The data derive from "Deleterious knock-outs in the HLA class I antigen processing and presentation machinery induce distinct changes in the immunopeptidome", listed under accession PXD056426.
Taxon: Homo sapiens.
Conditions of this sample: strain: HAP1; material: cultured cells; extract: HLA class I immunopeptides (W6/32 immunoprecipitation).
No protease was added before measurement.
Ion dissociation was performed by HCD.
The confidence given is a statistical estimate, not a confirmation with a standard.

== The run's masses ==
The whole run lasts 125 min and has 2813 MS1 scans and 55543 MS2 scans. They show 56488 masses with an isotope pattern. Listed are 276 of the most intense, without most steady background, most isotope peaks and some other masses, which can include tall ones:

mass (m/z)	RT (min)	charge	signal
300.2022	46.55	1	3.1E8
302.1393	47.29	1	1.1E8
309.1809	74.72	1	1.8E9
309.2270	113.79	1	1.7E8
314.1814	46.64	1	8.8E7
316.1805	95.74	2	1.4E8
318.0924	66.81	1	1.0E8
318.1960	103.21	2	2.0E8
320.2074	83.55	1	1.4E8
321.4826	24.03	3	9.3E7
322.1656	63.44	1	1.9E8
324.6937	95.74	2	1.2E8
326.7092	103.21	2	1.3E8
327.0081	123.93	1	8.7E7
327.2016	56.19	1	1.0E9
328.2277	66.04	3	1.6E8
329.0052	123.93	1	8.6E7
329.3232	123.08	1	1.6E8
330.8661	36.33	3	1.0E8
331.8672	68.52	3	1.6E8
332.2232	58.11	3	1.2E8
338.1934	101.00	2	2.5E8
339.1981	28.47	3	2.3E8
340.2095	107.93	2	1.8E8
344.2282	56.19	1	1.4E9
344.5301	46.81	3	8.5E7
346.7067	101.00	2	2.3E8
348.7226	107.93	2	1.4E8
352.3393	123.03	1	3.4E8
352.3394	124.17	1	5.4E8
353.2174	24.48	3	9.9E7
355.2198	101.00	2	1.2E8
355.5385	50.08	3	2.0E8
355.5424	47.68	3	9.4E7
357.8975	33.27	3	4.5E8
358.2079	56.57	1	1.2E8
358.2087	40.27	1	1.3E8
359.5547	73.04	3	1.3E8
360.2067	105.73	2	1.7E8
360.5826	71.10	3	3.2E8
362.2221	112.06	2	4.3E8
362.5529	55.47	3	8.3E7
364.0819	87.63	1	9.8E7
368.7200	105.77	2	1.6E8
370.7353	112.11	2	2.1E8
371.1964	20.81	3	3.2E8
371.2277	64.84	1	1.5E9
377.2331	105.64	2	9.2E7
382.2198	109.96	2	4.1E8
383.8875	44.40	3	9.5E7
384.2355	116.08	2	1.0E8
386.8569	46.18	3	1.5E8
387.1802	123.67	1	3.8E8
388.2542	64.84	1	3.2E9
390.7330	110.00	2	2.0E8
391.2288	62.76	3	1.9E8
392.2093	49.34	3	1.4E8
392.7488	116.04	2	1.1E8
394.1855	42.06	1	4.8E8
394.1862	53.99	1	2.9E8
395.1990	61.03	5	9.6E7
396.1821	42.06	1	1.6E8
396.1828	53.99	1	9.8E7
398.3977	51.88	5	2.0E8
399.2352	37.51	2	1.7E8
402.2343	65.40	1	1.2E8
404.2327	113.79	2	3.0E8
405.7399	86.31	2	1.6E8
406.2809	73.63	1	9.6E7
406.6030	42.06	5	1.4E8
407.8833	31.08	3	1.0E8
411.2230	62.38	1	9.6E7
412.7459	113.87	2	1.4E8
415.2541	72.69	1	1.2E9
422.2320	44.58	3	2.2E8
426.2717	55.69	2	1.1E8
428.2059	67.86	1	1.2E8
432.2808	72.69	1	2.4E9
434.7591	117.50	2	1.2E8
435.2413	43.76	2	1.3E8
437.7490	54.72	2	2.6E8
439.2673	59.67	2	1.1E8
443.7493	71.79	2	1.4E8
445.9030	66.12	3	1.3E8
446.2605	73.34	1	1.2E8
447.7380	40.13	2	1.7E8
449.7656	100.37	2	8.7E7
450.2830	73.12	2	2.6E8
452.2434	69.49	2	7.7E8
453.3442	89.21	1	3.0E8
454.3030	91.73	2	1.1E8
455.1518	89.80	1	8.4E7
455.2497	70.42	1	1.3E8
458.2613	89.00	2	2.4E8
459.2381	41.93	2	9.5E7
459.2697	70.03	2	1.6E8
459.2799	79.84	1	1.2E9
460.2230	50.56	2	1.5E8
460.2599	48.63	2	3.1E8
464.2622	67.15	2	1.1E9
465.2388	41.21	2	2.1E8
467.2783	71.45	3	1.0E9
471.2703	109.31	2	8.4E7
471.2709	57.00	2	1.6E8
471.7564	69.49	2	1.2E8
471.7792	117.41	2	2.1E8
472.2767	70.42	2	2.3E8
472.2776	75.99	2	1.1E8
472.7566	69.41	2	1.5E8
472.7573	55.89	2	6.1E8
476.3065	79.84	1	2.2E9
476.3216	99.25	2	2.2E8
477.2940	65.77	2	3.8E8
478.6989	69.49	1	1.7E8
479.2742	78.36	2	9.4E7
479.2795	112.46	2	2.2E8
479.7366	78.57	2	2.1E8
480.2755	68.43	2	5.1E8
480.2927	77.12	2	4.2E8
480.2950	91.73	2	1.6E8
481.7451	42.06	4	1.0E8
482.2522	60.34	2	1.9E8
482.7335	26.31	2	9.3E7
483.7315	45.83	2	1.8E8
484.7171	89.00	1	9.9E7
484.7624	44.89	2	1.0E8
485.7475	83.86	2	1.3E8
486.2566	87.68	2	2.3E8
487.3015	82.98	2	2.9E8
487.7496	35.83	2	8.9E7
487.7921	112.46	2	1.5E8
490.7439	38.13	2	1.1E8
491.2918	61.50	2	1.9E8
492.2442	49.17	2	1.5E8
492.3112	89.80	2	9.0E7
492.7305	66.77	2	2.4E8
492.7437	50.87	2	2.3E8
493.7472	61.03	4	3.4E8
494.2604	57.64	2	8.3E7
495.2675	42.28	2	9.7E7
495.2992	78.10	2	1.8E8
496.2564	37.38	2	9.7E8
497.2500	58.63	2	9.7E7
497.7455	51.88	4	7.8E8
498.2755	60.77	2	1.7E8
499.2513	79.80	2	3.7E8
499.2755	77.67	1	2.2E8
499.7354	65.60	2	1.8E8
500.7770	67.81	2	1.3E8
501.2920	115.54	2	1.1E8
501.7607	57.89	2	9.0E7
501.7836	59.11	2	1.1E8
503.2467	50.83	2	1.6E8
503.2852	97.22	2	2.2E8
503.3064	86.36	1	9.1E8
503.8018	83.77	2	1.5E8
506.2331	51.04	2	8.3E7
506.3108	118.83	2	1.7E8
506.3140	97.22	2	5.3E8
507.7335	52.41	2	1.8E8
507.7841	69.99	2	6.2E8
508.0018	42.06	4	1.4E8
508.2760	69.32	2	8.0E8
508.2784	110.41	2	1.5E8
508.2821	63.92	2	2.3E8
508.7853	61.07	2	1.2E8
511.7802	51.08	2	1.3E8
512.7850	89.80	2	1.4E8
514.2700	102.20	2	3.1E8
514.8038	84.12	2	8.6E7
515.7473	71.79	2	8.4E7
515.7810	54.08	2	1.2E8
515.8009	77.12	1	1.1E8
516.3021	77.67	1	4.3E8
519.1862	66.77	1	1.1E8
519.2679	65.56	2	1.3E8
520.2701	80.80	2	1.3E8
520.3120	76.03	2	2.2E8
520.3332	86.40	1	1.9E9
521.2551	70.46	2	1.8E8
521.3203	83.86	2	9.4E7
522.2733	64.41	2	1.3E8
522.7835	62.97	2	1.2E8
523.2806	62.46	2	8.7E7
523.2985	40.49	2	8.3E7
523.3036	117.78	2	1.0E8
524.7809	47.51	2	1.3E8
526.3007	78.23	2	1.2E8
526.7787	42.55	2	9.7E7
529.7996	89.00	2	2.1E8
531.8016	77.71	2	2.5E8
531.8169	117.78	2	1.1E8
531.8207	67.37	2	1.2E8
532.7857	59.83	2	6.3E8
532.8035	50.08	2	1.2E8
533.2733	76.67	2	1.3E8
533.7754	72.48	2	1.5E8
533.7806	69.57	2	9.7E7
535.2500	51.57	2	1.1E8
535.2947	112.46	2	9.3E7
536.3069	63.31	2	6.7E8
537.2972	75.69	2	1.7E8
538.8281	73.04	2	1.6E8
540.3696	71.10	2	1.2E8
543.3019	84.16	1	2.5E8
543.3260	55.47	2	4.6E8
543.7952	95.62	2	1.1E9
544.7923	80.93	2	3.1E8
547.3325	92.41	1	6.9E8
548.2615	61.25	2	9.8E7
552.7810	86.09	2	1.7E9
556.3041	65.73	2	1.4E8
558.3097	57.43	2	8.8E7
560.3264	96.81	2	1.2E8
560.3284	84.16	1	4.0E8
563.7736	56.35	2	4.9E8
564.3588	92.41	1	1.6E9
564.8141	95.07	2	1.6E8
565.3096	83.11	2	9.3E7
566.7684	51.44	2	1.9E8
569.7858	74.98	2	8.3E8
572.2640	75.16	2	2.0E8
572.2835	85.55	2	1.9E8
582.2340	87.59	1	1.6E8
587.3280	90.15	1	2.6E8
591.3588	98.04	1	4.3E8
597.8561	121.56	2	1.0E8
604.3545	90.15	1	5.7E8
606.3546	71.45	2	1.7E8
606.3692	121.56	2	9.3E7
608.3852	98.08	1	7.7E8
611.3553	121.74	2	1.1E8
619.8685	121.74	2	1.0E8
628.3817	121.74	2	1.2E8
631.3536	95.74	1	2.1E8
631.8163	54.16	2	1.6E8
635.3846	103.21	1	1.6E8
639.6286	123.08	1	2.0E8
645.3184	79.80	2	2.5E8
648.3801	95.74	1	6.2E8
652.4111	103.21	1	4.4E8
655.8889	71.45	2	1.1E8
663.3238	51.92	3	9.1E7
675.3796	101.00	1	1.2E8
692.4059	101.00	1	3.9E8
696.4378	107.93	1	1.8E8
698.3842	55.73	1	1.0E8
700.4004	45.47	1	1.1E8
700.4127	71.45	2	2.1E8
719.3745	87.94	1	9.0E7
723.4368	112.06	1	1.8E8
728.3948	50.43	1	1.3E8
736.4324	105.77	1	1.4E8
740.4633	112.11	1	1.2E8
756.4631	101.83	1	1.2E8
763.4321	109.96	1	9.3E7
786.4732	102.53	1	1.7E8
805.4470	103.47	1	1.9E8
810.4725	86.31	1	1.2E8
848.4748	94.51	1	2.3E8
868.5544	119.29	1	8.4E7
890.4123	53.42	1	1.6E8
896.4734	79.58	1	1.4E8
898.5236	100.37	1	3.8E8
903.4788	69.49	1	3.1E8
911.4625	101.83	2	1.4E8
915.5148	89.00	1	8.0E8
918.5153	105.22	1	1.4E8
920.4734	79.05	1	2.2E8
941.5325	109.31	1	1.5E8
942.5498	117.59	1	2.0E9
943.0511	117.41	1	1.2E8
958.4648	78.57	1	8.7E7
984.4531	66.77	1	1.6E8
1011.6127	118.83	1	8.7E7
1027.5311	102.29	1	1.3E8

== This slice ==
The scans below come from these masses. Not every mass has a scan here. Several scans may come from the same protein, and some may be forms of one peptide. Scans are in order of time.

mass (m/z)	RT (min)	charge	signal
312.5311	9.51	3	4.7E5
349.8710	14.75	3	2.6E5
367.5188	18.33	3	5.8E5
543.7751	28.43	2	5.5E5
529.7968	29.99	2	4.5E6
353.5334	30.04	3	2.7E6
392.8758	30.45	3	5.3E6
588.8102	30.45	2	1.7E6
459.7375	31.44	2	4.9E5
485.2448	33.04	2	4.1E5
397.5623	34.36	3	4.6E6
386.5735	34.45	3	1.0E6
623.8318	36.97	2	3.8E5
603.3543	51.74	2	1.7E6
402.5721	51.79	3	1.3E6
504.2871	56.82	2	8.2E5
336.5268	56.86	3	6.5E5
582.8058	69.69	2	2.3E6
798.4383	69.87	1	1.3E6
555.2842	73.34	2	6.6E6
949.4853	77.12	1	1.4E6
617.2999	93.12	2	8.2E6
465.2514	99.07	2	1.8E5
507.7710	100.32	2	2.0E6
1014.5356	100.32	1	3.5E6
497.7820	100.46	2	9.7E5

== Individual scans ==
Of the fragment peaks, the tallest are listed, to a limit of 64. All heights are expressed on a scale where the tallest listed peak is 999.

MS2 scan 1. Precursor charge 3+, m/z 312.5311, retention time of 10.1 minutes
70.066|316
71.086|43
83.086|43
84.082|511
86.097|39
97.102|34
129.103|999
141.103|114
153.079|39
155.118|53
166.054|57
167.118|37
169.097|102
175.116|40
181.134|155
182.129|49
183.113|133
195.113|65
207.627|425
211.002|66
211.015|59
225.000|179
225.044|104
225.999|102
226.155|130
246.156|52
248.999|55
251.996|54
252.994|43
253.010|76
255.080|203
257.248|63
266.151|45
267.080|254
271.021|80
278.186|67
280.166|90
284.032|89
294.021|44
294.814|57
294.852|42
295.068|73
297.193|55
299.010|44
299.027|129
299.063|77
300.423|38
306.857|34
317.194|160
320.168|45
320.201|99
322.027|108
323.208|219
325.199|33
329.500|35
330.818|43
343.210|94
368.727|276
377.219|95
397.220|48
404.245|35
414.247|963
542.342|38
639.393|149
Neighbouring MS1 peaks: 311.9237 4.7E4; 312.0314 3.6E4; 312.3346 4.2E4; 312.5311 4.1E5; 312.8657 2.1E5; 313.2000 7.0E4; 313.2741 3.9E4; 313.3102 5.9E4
First choice: KAPPKPARA
P(correct): 99%
Other candidates: none found
Annotation: {"immonium P": 70.07, "immonium K-NH3": 84.08, "b2-H2O": 182.13, "b2-NH3": 183.11, "y4++": 207.63, "y2": 246.16, "internal APP": 266.15, "b3-NH3": 280.17, "b3": 297.19, "prec-NH3+++": 306.86, "y3": 317.19, "y6++": 320.20, "internal PPK": 323.21, "internal PAR": 325.20, "y7++": 368.73, "b4-NH3": 377.22, "y4-NH3": 397.22, "y8++": 404.25, "y4": 414.25, "y5": 542.34, "y6": 639.39}

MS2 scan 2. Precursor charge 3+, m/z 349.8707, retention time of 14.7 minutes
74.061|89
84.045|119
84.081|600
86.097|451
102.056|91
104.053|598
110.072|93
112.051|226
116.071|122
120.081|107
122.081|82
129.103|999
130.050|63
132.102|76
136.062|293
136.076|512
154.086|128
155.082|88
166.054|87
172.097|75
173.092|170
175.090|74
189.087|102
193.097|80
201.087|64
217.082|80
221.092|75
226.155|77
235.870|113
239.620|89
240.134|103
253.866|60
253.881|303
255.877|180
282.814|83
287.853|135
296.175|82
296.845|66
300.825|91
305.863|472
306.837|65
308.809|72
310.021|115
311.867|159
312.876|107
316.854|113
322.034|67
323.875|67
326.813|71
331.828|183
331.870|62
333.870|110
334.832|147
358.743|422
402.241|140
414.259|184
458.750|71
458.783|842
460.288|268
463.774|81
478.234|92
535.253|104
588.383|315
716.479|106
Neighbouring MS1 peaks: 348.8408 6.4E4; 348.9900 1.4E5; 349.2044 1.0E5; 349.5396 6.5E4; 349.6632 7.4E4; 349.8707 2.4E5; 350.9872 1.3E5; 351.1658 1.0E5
First choice: MAEKKTRAL
P(correct): 95%
Other candidates: none found
Annotation: {"immonium T": 74.06, "immonium E-H2O": 84.05, "immonium K-NH3": 84.08, "immonium L/I": 86.10, "immonium E": 102.06, "immonium M": 104.05, "y1": 132.10, "a2": 175.09, "y6++": 358.74, "y7-H2O++": 414.26, "y8++": 458.78, "y4": 460.29, "y5": 588.38, "y6": 716.48}

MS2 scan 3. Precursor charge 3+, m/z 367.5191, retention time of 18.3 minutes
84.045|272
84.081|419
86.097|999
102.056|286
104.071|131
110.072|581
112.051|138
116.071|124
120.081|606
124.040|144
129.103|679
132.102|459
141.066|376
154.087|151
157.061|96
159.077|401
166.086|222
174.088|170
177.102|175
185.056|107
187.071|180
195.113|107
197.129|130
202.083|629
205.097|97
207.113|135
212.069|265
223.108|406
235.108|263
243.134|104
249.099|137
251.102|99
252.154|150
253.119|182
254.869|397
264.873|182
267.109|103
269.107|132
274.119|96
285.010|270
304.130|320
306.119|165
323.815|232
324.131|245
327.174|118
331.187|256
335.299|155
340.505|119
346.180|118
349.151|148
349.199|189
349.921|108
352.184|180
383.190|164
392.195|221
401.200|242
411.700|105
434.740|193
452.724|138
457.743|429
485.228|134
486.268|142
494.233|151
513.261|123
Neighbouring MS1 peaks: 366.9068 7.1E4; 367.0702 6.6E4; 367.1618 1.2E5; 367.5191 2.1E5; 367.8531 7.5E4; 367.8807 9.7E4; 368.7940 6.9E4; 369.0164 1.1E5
First choice: GEHMKKEEL
P(correct): 90%
Other candidates: none found
Annotation: {"immonium E-H2O": 84.05, "immonium K-NH3": 84.08, "immonium L/I": 86.10, "immonium E": 102.06, "immonium H": 110.07, "y1": 132.10, "a2": 159.08, "b2": 187.07, "y2-H2O": 243.13, "b3-H2O": 306.12, "b3": 324.13, "b7-H2O++": 411.70, "y7++": 457.74, "b8++": 485.23, "y8-H2O++": 513.26}

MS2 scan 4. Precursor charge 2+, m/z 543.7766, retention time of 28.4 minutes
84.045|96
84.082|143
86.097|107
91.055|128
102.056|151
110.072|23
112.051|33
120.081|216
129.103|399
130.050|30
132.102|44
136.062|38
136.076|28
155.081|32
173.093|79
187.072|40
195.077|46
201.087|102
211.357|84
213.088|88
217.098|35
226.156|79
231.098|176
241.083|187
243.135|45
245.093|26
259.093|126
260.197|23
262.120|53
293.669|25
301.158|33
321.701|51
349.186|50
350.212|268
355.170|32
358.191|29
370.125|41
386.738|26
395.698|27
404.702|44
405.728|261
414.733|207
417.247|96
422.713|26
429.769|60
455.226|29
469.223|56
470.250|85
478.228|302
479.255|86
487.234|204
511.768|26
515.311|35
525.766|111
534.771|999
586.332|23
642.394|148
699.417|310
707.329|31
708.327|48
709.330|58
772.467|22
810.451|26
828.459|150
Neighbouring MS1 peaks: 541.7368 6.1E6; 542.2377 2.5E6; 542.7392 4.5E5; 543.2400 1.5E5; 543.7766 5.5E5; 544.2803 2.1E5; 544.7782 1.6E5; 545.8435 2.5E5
First choice: EEEGPKREL
P(correct): 99%
Other candidates: none found
Annotation: {"immonium E-H2O": 84.05, "immonium K-NH3": 84.08, "immonium L/I": 86.10, "a1": 102.06, "y1": 132.10, "internal GP": 155.08, "internal EG": 187.07, "internal PK": 226.16, "a2": 231.10, "b2-H2O": 241.08, "y2-H2O": 243.14, "b2": 259.09, "y5++": 321.70, "y6++": 350.21, "b3-H2O": 370.13, "b7-H2O++": 404.70, "y7-H2O++": 405.73, "y7++": 414.73, "y3": 417.25, "b8-H2O++": 469.22, "y8-H2O++": 470.25, "b8++": 478.23, "y8++": 479.26, "prec-H2O++": 534.77, "y5": 642.39, "y6": 699.42, "y7-H2O": 810.45, "y7": 828.46}

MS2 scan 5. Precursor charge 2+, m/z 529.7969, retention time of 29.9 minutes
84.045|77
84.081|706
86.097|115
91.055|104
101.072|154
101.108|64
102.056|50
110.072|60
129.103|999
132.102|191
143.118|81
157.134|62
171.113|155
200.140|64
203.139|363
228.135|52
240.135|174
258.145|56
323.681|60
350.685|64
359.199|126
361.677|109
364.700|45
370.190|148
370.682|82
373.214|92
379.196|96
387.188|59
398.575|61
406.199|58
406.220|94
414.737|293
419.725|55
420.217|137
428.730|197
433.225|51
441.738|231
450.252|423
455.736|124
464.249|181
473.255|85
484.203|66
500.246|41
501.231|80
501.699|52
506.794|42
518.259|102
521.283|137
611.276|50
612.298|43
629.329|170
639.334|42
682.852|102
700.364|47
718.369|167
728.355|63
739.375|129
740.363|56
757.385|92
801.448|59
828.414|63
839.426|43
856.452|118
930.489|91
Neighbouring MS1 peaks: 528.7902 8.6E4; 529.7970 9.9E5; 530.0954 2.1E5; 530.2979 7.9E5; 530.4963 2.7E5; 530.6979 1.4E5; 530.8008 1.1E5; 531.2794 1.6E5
First choice: KEENKQVAL
P(correct): 99%
Other candidates: none found
Annotation: {"immonium E-H2O": 84.05, "immonium K-NH3": 84.08, "immonium L/I": 86.10, "immonium Q": 101.07, "a1": 101.11, "immonium E": 102.06, "y1": 132.10, "y2": 203.14, "b2-H2O": 240.14, "b2": 258.15, "b6-H2O++": 370.19, "b6-NH3++": 370.68, "b6++": 379.20, "b3": 387.19, "b7-H2O++": 419.73, "b7-NH3++": 420.22, "b7++": 428.73, "b8-NH3++": 455.74, "b8++": 464.25, "b4-NH3": 484.20, "internal ENKQ": 500.25, "b4": 501.23, "prec-NH3++": 521.28, "b5-NH3": 612.30, "b5": 629.33, "b6-H2O": 739.38, "b6-NH3": 740.36, "b6": 757.39, "y7": 801.45, "b7-NH3": 839.43, "b7": 856.45, "y8": 930.49}

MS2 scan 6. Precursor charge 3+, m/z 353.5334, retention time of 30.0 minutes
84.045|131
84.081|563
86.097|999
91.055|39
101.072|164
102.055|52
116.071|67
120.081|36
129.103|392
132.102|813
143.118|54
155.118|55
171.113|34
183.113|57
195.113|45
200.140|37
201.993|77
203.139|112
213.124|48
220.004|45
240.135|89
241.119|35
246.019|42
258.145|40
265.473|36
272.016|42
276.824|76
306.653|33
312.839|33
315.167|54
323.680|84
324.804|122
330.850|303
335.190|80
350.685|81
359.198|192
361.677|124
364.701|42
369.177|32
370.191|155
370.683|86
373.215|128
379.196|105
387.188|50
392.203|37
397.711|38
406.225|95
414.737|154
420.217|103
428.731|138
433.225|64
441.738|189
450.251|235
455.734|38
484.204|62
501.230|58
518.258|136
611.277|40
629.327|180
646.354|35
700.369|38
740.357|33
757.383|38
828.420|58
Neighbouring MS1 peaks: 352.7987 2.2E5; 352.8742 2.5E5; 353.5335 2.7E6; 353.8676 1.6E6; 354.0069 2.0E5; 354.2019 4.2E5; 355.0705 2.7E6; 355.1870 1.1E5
Same neutral mass as scan 5, in a different charge state and at about the same time. Shared peaks include that scan's b3, b4, b5, b6, b6++, b7++, y1 and y2.
First choice: KEENKQVAL
P(correct): 99%
Other candidates: none found
Annotation: {"immonium E-H2O": 84.05, "immonium K-NH3": 84.08, "immonium L/I": 86.10, "immonium Q": 101.07, "immonium E": 102.06, "y1": 132.10, "internal VA-CO": 143.12, "internal VA": 171.11, "y2": 203.14, "b2-H2O": 240.14, "b2-NH3": 241.12, "b2": 258.15, "b5-NH3++": 306.65, "b5++": 315.17, "b3-H2O": 369.18, "b6-H2O++": 370.19, "b6-NH3++": 370.68, "b6++": 379.20, "b3": 387.19, "b7-NH3++": 420.22, "b7++": 428.73, "b8-NH3++": 455.73, "b4-NH3": 484.20, "b4": 501.23, "b5": 629.33, "b6-NH3": 740.36, "b6": 757.38}

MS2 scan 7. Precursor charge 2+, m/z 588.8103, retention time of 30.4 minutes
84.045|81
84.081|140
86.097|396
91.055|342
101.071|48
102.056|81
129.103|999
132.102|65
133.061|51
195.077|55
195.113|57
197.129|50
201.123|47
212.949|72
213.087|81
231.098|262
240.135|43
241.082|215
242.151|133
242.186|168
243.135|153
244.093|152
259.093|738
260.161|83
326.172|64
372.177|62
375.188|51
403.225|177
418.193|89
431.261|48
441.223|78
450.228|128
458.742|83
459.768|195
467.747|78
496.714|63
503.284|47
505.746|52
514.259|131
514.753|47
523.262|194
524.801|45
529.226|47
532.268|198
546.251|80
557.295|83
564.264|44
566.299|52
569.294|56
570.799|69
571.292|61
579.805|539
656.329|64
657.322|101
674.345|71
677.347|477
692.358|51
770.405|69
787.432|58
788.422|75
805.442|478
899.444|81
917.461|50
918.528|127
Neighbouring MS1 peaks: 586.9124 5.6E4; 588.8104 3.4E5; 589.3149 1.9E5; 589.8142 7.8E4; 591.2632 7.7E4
First choice: EEIKSSKDQL
P(correct): 99%
Other candidates: none found
Annotation: {"immonium E-H2O": 84.05, "immonium K-NH3": 84.08, "immonium L/I": 86.10, "immonium Q": 101.07, "a1": 102.06, "y1": 132.10, "a2": 231.10, "b2-H2O": 241.08, "y2-H2O": 242.15, "internal IK": 242.19, "y2-NH3": 243.14, "internal DQ": 244.09, "b2": 259.09, "y2": 260.16, "b3": 372.18, "y3": 375.19, "y7++": 403.23, "internal SSKD": 418.19, "internal KSSK": 431.26, "b8-H2O++": 450.23, "y8++": 459.77, "y4": 503.28, "b9-H2O++": 514.26, "b9-NH3++": 514.75, "b9++": 523.26, "b5-H2O": 569.29, "prec-H2O++": 579.81, "b6-H2O": 656.33, "y6": 677.35, "y7-H2O": 787.43, "y7-NH3": 788.42, "y7": 805.44, "b8-H2O": 899.44, "b8": 917.46, "y8": 918.53}

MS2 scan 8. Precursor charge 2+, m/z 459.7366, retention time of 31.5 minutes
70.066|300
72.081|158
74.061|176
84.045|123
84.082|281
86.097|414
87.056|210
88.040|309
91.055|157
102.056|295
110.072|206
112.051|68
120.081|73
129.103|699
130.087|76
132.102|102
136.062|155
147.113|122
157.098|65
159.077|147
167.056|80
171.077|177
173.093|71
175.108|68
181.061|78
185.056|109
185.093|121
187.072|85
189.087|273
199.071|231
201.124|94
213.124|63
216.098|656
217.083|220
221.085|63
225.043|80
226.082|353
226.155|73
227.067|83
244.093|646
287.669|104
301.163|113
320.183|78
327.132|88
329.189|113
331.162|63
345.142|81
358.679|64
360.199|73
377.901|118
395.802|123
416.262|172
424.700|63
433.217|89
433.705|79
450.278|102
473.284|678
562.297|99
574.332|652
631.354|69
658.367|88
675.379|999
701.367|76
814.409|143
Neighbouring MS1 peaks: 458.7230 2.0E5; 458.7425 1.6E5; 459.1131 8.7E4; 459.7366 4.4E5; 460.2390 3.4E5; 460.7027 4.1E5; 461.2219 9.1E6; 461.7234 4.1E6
First choice: NETTGGARL
P(correct): 99%
Other candidates: none found
Annotation: {"immonium T": 74.06, "immonium E-H2O": 84.05, "immonium L/I": 86.10, "a1": 87.06, "immonium E": 102.06, "y1": 132.10, "internal TG": 159.08, "a2": 216.10, "b2-H2O": 226.08, "b2-NH3": 227.07, "b2": 244.09, "y6++": 287.67, "b3-H2O": 327.13, "y7-H2O++": 329.19, "b3": 345.14, "y4": 416.26, "y5": 473.28, "y6": 574.33, "y7": 675.38}

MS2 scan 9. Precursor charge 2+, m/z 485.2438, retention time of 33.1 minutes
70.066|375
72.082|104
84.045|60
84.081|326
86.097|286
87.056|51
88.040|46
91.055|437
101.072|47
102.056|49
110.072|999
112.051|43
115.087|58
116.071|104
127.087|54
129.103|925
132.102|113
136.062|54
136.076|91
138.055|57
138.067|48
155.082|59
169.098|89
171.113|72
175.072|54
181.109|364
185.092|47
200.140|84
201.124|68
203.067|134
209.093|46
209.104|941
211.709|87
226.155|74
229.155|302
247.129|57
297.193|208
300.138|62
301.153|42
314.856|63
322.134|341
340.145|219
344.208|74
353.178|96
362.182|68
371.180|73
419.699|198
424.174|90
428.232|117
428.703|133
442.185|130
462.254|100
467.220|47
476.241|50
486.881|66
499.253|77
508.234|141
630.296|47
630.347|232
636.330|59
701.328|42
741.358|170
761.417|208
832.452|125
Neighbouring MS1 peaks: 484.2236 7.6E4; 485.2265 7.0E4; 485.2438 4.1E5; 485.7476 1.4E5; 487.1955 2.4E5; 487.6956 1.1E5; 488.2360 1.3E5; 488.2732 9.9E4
First choice: HAMPAKSDL
P(correct): 99%
Other candidates: none found
Annotation: {"immonium P": 70.07, "immonium K-NH3": 84.08, "immonium L/I": 86.10, "immonium D": 88.04, "immonium H": 110.07, "y1": 132.10, "internal PA": 169.10, "internal SD-CO": 175.07, "a2": 181.11, "internal AK": 200.14, "internal SD": 203.07, "b2": 209.10, "y2": 247.13, "internal PAK": 297.19, "internal AMP": 300.14, "b3-H2O": 322.13, "b3": 340.15, "b7-H2O++": 353.18, "b7++": 362.18, "b8++": 419.70, "internal MPAK": 428.23, "y4": 462.25, "prec-H2O++": 476.24, "internal PAKSD": 499.25, "b5": 508.23, "y6": 630.35, "b6": 636.33}

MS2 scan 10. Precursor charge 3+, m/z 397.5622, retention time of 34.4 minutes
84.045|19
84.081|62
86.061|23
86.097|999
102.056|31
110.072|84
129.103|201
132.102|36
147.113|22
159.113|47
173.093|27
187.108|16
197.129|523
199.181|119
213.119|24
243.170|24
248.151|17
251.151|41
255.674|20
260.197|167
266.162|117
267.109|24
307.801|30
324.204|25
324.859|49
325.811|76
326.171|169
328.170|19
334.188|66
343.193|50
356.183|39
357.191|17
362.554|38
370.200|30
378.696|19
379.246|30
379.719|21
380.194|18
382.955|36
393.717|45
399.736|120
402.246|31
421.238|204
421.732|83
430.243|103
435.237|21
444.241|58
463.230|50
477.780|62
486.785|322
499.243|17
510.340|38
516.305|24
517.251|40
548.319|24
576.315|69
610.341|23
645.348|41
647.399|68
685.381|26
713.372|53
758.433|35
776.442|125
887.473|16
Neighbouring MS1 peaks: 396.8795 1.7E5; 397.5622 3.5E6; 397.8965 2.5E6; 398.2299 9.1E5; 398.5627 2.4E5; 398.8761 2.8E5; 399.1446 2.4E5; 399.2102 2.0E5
First choice: not identified

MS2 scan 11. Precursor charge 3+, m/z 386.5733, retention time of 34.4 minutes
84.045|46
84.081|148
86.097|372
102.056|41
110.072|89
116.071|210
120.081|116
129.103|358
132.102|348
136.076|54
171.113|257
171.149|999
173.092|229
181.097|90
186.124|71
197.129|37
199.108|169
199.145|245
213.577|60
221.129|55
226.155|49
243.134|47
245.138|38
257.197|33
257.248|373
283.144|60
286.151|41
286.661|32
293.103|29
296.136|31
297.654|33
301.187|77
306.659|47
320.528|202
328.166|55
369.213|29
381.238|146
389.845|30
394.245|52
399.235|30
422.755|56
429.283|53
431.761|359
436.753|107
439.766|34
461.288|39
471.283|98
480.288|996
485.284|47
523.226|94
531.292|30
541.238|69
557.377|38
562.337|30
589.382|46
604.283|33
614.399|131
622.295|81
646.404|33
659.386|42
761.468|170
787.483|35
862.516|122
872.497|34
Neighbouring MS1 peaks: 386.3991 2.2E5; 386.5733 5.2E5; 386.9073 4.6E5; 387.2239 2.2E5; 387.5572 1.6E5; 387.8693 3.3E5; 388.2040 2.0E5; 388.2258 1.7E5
First choice: VVPTFGKKKGP
P(correct): 99%
Other candidates: none found
Annotation: {"immonium K-NH3": 84.08, "y1": 116.07, "immonium F": 120.08, "internal PT-CO": 171.11, "a2": 171.15, "y2": 173.09, "internal PT-H2O": 181.10, "internal GK": 186.12, "internal VP": 197.13, "internal PT": 199.11, "b2": 199.15, "internal KK": 257.20, "y3": 301.19, "y9+++": 320.53, "y7++": 381.24, "y8-H2O++": 422.76, "y4": 429.28, "y8++": 431.76, "internal FGKK": 461.29, "y9-H2O++": 471.28, "y9++": 480.29, "internal PTFGK": 531.29, "y5": 557.38, "y6": 614.40, "internal PTFGKK": 659.39, "y7": 761.47, "y8": 862.52}

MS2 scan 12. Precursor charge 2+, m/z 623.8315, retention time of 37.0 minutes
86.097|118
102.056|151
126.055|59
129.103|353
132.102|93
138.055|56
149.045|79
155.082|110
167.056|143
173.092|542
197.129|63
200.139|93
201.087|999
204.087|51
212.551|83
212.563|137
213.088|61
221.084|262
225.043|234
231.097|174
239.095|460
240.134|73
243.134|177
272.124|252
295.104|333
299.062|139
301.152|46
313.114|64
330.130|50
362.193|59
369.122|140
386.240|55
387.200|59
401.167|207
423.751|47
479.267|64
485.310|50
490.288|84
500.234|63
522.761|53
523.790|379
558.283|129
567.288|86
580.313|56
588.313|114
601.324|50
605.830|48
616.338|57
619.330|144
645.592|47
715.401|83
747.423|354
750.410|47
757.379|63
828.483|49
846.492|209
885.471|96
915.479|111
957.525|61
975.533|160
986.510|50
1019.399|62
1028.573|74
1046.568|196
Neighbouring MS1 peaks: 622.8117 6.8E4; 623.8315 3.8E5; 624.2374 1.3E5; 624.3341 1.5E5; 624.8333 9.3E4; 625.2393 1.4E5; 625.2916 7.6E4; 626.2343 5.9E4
First choice: AEAEVKEKTEL
P(correct): 99%
Other candidates: none found
Annotation: {"immonium L/I": 86.10, "immonium E": 102.06, "y1": 132.10, "a2": 173.09, "b2": 201.09, "internal TE-H2O": 213.09, "internal TE": 231.10, "y2-H2O": 243.13, "b3": 272.12, "internal EAE": 330.13, "y3": 362.19, "internal KEK": 386.24, "b4": 401.17, "y7++": 423.75, "y8-H2O++": 479.27, "internal VKEK": 485.31, "y4": 490.29, "b5": 500.23, "y9++": 523.79, "b10++": 558.28, "y10++": 588.31, "y5-H2O": 601.32, "y5": 619.33, "y6": 747.42, "b7": 757.38, "y7-H2O": 828.48, "y7": 846.49, "b8": 885.47, "y8-H2O": 957.53, "y8": 975.53, "b9": 986.51, "y9-H2O": 1028.57, "y9": 1046.57}

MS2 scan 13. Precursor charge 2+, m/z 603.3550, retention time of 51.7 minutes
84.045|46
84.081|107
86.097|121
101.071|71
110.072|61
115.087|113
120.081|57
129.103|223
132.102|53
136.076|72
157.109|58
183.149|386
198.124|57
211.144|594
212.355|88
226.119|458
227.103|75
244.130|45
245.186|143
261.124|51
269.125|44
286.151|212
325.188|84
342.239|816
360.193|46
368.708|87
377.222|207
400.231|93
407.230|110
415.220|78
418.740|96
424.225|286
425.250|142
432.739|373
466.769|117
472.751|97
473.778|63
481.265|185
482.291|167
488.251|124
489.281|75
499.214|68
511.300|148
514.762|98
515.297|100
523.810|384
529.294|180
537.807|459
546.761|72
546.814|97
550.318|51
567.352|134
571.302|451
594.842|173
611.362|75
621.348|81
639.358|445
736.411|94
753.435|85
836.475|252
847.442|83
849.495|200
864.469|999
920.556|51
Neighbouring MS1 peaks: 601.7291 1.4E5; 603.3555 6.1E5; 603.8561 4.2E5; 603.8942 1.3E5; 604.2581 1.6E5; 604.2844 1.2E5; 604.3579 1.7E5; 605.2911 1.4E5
First choice: REPKQPQPLL
P(correct): 99%
Other candidates: none found
Annotation: {"immonium E-H2O": 84.05, "immonium K-NH3": 84.08, "immonium L/I": 86.10, "immonium Q": 101.07, "y1": 132.10, "internal PL-CO": 183.15, "internal QP-CO": 198.12, "internal PL": 211.14, "internal QP": 226.12, "internal EP": 227.10, "y2": 245.19, "b2-NH3": 269.13, "b2": 286.15, "y3": 342.24, "b6-NH3++": 360.19, "b6++": 368.71, "b7-NH3++": 424.23, "b7++": 432.74, "b8-NH3++": 472.75, "b8++": 481.27, "b4": 511.30, "b9-NH3++": 529.29, "b9++": 537.81, "y5-NH3": 550.32, "y5": 567.35, "prec-NH3++": 594.84, "a5": 611.36, "b5-H2O": 621.35, "b5": 639.36, "b6": 736.41, "a7": 836.48, "b7-NH3": 847.44, "b7": 864.47, "y8": 920.56}

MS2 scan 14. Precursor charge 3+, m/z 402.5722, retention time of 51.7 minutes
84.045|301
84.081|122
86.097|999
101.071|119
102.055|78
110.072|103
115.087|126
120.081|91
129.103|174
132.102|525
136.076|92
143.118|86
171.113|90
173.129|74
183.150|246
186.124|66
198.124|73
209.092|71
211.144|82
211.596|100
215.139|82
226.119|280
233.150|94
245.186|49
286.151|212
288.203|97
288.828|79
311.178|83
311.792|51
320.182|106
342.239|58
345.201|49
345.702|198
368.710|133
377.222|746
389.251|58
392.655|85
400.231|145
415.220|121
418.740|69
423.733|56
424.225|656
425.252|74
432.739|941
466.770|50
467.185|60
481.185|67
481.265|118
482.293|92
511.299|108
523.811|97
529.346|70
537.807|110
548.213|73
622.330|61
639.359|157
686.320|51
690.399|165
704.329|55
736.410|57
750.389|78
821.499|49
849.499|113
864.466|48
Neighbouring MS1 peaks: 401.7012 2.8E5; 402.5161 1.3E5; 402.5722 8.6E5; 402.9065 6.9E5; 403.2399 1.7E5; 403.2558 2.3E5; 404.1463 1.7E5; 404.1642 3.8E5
The same neutral mass as scan 13, in a different charge state and at about the same time. Recurring here: that scan's b6++, b7, b7++, b8++, b9++, y1, y2 and y3.
First choice: REPKQPQPLL
P(correct): 99%
Other candidates: none found
Annotation: {"immonium E-H2O": 84.05, "immonium K-NH3": 84.08, "immonium L/I": 86.10, "immonium Q": 101.07, "immonium E": 102.06, "y1": 132.10, "internal PL-CO": 183.15, "internal QP-CO": 198.12, "internal PL": 211.14, "internal QP": 226.12, "y2": 245.19, "b2": 286.15, "b5-H2O++": 311.18, "b5++": 320.18, "y3": 342.24, "b6++": 368.71, "b7-H2O++": 423.73, "b7-NH3++": 424.23, "b7++": 432.74, "b8++": 481.27, "b4": 511.30, "b9++": 537.81, "b5-NH3": 622.33, "b5": 639.36, "b6": 736.41, "b7": 864.47}

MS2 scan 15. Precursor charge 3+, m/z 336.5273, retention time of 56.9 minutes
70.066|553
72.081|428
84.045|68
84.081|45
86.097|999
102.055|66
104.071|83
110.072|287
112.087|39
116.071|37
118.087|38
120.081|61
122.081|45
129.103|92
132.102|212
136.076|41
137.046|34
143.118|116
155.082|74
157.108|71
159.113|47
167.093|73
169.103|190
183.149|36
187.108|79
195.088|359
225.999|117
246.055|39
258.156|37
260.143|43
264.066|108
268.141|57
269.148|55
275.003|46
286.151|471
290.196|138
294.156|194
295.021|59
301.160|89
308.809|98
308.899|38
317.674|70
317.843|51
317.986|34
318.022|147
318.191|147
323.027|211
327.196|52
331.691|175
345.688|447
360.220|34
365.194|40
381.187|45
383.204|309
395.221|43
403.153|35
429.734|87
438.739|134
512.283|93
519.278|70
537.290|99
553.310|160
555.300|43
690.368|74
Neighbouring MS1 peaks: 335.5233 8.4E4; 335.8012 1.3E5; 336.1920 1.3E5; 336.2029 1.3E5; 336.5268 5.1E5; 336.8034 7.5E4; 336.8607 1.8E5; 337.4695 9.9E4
First choice: REPLGHVSL
P(correct): 99%
Other candidates: none found
Annotation: {"immonium P": 70.07, "immonium V": 72.08, "immonium E-H2O": 84.05, "immonium L/I": 86.10, "immonium E": 102.06, "immonium H": 110.07, "immonium R-NH3": 112.09, "y1": 132.10, "internal VS-CO": 159.11, "internal GH-CO": 167.09, "internal VS": 187.11, "internal GH": 195.09, "a2": 258.16, "b2-H2O": 268.14, "b2": 286.15, "internal GHV": 294.16, "b6++": 345.69, "b3-H2O": 365.19, "internal GHVS": 381.19, "b3": 383.20, "b7++": 395.22, "b8-H2O++": 429.73, "b8++": 438.74, "y5": 512.28, "b5": 553.31, "b6": 690.37}

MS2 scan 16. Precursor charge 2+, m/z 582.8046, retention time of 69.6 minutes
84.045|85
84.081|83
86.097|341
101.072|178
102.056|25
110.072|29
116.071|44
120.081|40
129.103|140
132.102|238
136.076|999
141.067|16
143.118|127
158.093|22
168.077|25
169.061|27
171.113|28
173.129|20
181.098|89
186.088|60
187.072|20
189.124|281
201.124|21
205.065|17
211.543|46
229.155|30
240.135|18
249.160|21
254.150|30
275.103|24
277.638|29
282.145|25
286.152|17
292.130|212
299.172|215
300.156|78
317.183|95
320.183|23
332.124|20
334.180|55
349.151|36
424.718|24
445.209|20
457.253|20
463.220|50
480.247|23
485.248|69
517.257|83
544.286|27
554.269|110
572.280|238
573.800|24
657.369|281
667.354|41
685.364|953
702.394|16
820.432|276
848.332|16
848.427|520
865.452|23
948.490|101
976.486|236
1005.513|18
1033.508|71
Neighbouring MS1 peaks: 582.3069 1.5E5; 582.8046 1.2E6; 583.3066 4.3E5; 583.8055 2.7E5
First choice: REAGASLYQGL
P(correct): 99%
Other candidates: none found
Annotation: {"immonium E-H2O": 84.05, "immonium L/I": 86.10, "immonium Q": 101.07, "immonium E": 102.06, "y1": 132.10, "immonium Y": 136.08, "internal QG-CO": 158.09, "y2-H2O": 171.11, "internal SL-CO": 173.13, "internal QG": 186.09, "y2": 189.12, "internal SL": 201.12, "b6-H2O++": 277.64, "b2": 286.15, "internal YQ": 292.13, "y3-H2O": 299.17, "y3-NH3": 300.16, "y3": 317.18, "b7-H2O++": 334.18, "internal YQG": 349.15, "b8++": 424.72, "a5": 457.25, "y4-NH3": 463.22, "y4": 480.25, "b5": 485.25, "b10++": 517.26, "a6": 544.29, "b6-H2O": 554.27, "b6": 572.28, "prec-H2O++": 573.80, "a7": 657.37, "b7-H2O": 667.35, "b7": 685.36, "a8": 820.43, "b8": 848.43, "a9": 948.49, "b9": 976.49, "a10": 1005.51, "b10": 1033.51}

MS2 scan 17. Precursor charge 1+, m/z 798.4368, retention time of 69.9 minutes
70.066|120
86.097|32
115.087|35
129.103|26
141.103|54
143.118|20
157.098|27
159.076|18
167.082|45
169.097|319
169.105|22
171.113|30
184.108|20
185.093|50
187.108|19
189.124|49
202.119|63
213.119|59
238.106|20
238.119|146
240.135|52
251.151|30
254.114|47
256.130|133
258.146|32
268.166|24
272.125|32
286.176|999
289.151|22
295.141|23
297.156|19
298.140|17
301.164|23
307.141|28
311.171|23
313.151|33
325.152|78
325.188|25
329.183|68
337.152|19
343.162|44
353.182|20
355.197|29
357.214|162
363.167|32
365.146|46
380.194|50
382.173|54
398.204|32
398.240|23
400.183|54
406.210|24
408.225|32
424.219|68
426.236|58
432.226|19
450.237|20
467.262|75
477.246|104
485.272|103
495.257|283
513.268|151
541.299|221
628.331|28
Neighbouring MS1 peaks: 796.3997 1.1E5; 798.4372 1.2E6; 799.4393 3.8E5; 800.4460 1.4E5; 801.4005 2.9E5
First choice: ASVAPSPAV
P(correct): 70%
Other candidates: GLSPSAPAV, probability 20%
Another sequence also explains some of the peaks.
Annotation (best match): {"immonium P": 70.07, "internal AP-CO": 141.10, "internal PS-CO": 157.10, "b2": 159.08, "internal PS-H2O": 167.08, "internal AP": 169.10, "y2-H2O": 171.11, "internal PS": 185.09, "internal SV": 187.11, "y2": 189.12, "internal APS-H2O": 238.12, "internal APS": 256.13, "b3": 258.15, "y3-H2O": 268.17, "y3": 286.18, "b4-H2O": 311.17, "b4": 329.18, "internal APSP": 353.18, "y4-H2O": 355.20, "a5": 398.24, "b5-H2O": 408.23, "b5": 426.24, "a6": 485.27, "b6-H2O": 495.26, "b6": 513.27, "y6": 541.30}

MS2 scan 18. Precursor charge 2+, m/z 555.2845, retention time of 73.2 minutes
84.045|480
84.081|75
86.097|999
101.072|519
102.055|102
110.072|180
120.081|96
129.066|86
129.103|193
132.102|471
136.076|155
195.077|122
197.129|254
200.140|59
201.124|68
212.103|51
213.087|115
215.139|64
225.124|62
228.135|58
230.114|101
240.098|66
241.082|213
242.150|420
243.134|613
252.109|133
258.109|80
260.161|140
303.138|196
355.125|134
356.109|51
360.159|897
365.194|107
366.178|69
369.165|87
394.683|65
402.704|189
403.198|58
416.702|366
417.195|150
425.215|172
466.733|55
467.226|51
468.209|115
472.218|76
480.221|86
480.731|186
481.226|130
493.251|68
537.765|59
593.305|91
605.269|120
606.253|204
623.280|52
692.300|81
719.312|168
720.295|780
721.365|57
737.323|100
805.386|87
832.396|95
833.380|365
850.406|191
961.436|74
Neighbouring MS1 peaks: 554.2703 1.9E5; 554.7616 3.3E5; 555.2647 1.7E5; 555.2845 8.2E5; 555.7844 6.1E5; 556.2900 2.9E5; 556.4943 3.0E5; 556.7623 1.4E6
First choice: QEDIHNLQL
P(correct): 99%
Other candidates: none found
Annotation: {"immonium E-H2O": 84.05, "immonium L/I": 86.10, "a1": 101.07, "immonium E": 102.06, "immonium H": 110.07, "y1": 132.10, "internal NL-CO": 200.14, "internal NL": 228.14, "a2": 230.11, "b2-H2O": 240.10, "b2-NH3": 241.08, "y2-H2O": 242.15, "y2-NH3": 243.13, "internal HN": 252.11, "b2": 258.11, "y2": 260.16, "b5-H2O++": 303.14, "b3-H2O": 355.13, "b3-NH3": 356.11, "b6-H2O++": 360.16, "internal IHN": 365.19, "internal DIH": 366.18, "b6++": 369.17, "b7-H2O++": 416.70, "b7-NH3++": 417.20, "b4-H2O": 468.21, "internal DIHN": 480.22, "b8-H2O++": 480.73, "b8-NH3++": 481.23, "internal HNLQ": 493.25, "b5-H2O": 605.27, "b5-NH3": 606.25, "b5": 623.28, "b6-H2O": 719.31, "b6-NH3": 720.30, "b6": 737.32, "b7-H2O": 832.40, "b7-NH3": 833.38, "b7": 850.41, "b8-NH3": 961.44}

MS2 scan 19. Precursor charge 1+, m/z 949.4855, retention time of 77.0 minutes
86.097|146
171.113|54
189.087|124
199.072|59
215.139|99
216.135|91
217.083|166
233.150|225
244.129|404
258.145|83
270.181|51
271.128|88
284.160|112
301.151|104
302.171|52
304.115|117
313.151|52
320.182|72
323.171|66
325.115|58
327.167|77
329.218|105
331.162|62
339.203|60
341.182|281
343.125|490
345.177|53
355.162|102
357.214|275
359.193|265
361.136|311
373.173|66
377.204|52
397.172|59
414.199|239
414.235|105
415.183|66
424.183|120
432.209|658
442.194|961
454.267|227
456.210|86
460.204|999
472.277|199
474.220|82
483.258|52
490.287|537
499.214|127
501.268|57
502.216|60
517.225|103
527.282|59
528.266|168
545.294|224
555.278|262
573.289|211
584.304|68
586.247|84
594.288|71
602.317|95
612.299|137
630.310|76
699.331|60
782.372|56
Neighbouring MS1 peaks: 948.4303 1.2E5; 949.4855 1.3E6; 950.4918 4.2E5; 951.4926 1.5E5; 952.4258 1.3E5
First choice: SESGVIGSTL
P(correct): 99%
Other candidates: none found
Annotation: {"immonium L/I": 86.10, "internal IG": 171.11, "a2": 189.09, "y2-H2O": 215.14, "b2": 217.08, "y2": 233.15, "internal SGV": 244.13, "internal IGS": 258.15, "internal GVI": 270.18, "y3-H2O": 302.17, "b3": 304.12, "y3": 320.18, "internal SGVI": 357.21, "y4-H2O": 359.19, "b4": 361.14, "internal ESGV": 373.17, "y4": 377.20, "a5": 432.21, "b5-H2O": 442.19, "b5": 460.20, "y5-H2O": 472.28, "y5": 490.29, "a6": 545.29, "b6-H2O": 555.28, "b6": 573.29, "a7": 602.32, "b7-H2O": 612.30, "b7": 630.31, "b8-H2O": 699.33}

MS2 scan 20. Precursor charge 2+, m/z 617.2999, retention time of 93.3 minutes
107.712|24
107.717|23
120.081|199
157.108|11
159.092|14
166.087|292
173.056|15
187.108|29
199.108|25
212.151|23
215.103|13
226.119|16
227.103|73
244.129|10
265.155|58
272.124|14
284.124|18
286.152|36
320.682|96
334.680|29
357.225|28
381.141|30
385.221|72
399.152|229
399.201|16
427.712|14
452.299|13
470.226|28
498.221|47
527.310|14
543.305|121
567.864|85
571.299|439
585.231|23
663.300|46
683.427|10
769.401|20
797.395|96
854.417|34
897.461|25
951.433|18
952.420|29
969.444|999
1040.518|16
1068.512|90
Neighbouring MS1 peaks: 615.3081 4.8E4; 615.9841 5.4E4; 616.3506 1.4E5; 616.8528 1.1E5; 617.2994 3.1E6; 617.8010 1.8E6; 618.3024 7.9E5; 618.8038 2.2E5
First choice: REVWPEGDVF
P(correct): 99%
Other candidates: none found
Annotation: {"immonium F": 120.08, "immonium W": 159.09, "y1": 166.09, "internal GD": 173.06, "internal DV-CO": 187.11, "internal PE-CO": 199.11, "internal DV": 215.10, "internal PE": 227.10, "y2": 265.16, "internal GDV": 272.12, "internal PEG": 284.12, "b2": 286.15, "b5++": 334.68, "a3": 357.23, "b3": 385.22, "internal PEGD": 399.15, "b6++": 399.20, "b7++": 427.71, "internal PEGDV": 498.22, "a4": 543.31, "b4": 571.30, "y6": 663.30, "a6": 769.40, "b6": 797.40, "b7": 854.42, "b8-H2O": 951.43, "b8-NH3": 952.42, "b8": 969.44, "a9": 1040.52, "b9": 1068.51}

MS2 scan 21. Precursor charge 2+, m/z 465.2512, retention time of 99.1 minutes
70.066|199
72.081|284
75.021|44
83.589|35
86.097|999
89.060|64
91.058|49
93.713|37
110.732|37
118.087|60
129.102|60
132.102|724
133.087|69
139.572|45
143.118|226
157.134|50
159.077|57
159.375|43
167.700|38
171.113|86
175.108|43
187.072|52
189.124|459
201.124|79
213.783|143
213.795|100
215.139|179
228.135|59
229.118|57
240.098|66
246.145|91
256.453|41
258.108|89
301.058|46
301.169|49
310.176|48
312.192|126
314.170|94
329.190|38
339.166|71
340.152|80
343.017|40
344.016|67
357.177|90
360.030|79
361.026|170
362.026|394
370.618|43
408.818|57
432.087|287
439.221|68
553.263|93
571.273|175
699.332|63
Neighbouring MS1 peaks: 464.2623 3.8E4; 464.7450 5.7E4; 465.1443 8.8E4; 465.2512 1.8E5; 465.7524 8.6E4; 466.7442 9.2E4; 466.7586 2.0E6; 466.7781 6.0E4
First choice: QEVVDLGGL
P(correct): 99%
Other candidates: none found
Annotation: {"immonium V": 72.08, "immonium L/I": 86.10, "y1": 132.10, "y2-H2O": 171.11, "y2": 189.12, "internal EV-CO": 201.12, "y3-H2O": 228.14, "internal EV": 229.12, "b2-H2O": 240.10, "y3": 246.15, "b2": 258.11, "internal VVD": 314.17, "b3-H2O": 339.17, "b3-NH3": 340.15, "b3": 357.18, "b4-NH3": 439.22, "b5-H2O": 553.26, "b5": 571.27}

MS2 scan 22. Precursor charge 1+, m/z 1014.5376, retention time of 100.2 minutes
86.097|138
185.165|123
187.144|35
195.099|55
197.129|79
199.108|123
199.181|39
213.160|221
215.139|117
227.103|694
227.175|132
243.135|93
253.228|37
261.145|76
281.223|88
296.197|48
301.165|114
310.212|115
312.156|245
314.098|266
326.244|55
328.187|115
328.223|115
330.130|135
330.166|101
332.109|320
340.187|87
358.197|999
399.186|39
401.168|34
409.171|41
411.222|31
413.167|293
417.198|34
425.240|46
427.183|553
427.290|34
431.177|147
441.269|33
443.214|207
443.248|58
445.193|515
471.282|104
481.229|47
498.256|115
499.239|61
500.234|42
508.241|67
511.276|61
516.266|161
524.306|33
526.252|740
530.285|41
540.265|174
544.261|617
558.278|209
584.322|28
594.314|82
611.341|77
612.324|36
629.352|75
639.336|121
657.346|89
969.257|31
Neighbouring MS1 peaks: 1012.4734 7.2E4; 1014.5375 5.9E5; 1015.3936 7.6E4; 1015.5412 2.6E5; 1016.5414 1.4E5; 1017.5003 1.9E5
First choice: IVDDTIPEI
P(correct): 99%
Other candidates: none found
Annotation: {"immonium L/I": 86.10, "a2": 185.17, "b2": 213.16, "y2-H2O": 243.14, "y2": 261.15, "internal DTI-H2O": 312.16, "internal DDT-H2O": 314.10, "b3": 328.19, "internal VDD": 330.13, "internal DTI": 330.17, "internal DDT": 332.11, "y3-H2O": 340.19, "y3": 358.20, "internal VDDT": 431.18, "b4": 443.21, "internal DDTI": 445.19, "y4": 471.28, "a5": 516.27, "b5-H2O": 526.25, "b5": 544.26, "a6": 629.35, "b6-H2O": 639.34, "b6": 657.35}

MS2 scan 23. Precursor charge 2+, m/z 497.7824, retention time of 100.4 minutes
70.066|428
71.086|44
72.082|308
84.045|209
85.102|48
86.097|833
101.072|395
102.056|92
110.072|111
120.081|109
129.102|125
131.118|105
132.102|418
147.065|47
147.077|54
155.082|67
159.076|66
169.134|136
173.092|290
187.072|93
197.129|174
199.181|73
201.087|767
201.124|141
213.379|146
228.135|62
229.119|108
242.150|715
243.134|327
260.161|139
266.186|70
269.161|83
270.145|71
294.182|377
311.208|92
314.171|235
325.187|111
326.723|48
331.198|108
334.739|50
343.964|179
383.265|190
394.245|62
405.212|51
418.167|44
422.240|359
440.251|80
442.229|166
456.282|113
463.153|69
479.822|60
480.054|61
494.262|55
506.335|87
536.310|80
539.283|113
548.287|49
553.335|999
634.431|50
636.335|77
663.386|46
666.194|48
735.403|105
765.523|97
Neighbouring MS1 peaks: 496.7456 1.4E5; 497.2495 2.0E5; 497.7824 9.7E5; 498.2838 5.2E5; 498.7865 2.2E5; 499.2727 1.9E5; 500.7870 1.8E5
First choice: no confident match

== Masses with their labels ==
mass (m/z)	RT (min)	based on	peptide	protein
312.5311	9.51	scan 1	KAPPKPARA	NOLC1
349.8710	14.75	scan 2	MAEKKTRAL	TIMELESS
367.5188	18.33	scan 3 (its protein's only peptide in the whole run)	GEHMKKEEL	HSPBAP1 (rests on one peptide)
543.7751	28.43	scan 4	EEEGPKREL	TCF25
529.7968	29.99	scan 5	KEENKQVAL	TOP1MT
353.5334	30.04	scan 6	KEENKQVAL	TOP1MT
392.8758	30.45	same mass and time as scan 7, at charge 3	EEIKSSKDQL	CENPF
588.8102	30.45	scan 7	EEIKSSKDQL	CENPF
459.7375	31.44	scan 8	NETTGGARL	ADGRV1
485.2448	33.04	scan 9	HAMPAKSDL	ADGRV1
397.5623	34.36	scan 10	unlabelled	-
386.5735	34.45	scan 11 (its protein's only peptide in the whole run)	VVPTFGKKKGP	FAU (rests on one peptide)
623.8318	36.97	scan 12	AEAEVKEKTEL	CENPF
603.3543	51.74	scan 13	REPKQPQPLL	TNS3
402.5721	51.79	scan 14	REPKQPQPLL	TNS3
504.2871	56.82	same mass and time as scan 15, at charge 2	REPLGHVSL	ADGRV1
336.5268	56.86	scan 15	REPLGHVSL	ADGRV1
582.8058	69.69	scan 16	REAGASLYQGL	PIEZO1
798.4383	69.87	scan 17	ASVAPSPAV (uncertain)	-
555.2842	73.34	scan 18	QEDIHNLQL	CENPF
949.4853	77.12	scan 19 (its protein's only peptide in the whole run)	SESGVIGSTL	LIN54 (rests on one peptide)
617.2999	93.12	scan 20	REVWPEGDVF	TIMELESS
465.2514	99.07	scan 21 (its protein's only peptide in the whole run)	QEVVDLGGL	ARMC6 (rests on one peptide)
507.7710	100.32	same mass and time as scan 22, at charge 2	IVDDTIPEI	ADGRV1
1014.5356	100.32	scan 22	IVDDTIPEI	ADGRV1
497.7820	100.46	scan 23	unlabelled	-

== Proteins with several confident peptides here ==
- Scans 2 and 20: 2 peptides of Protein timeless homolog (TIMELESS, Q9UNS1). These scans cover residues 261-269 and 623-632 of its 1208 residues.
- Scans 7, 12 and 18: 3 peptides of Centromere protein F (CENPF, P49454). These scans cover residues 1766-1774, 2005-2015 and 2655-2664 of its 3114 residues.
- Scans 8, 9, 15 and 22: 4 peptides of Adhesion G-protein coupled receptor V1 (ADGRV1, Q8WXG9). These scans cover residues 346-354, 1499-1507, 2207-2215 and 2986-2994 of its 6306 residues.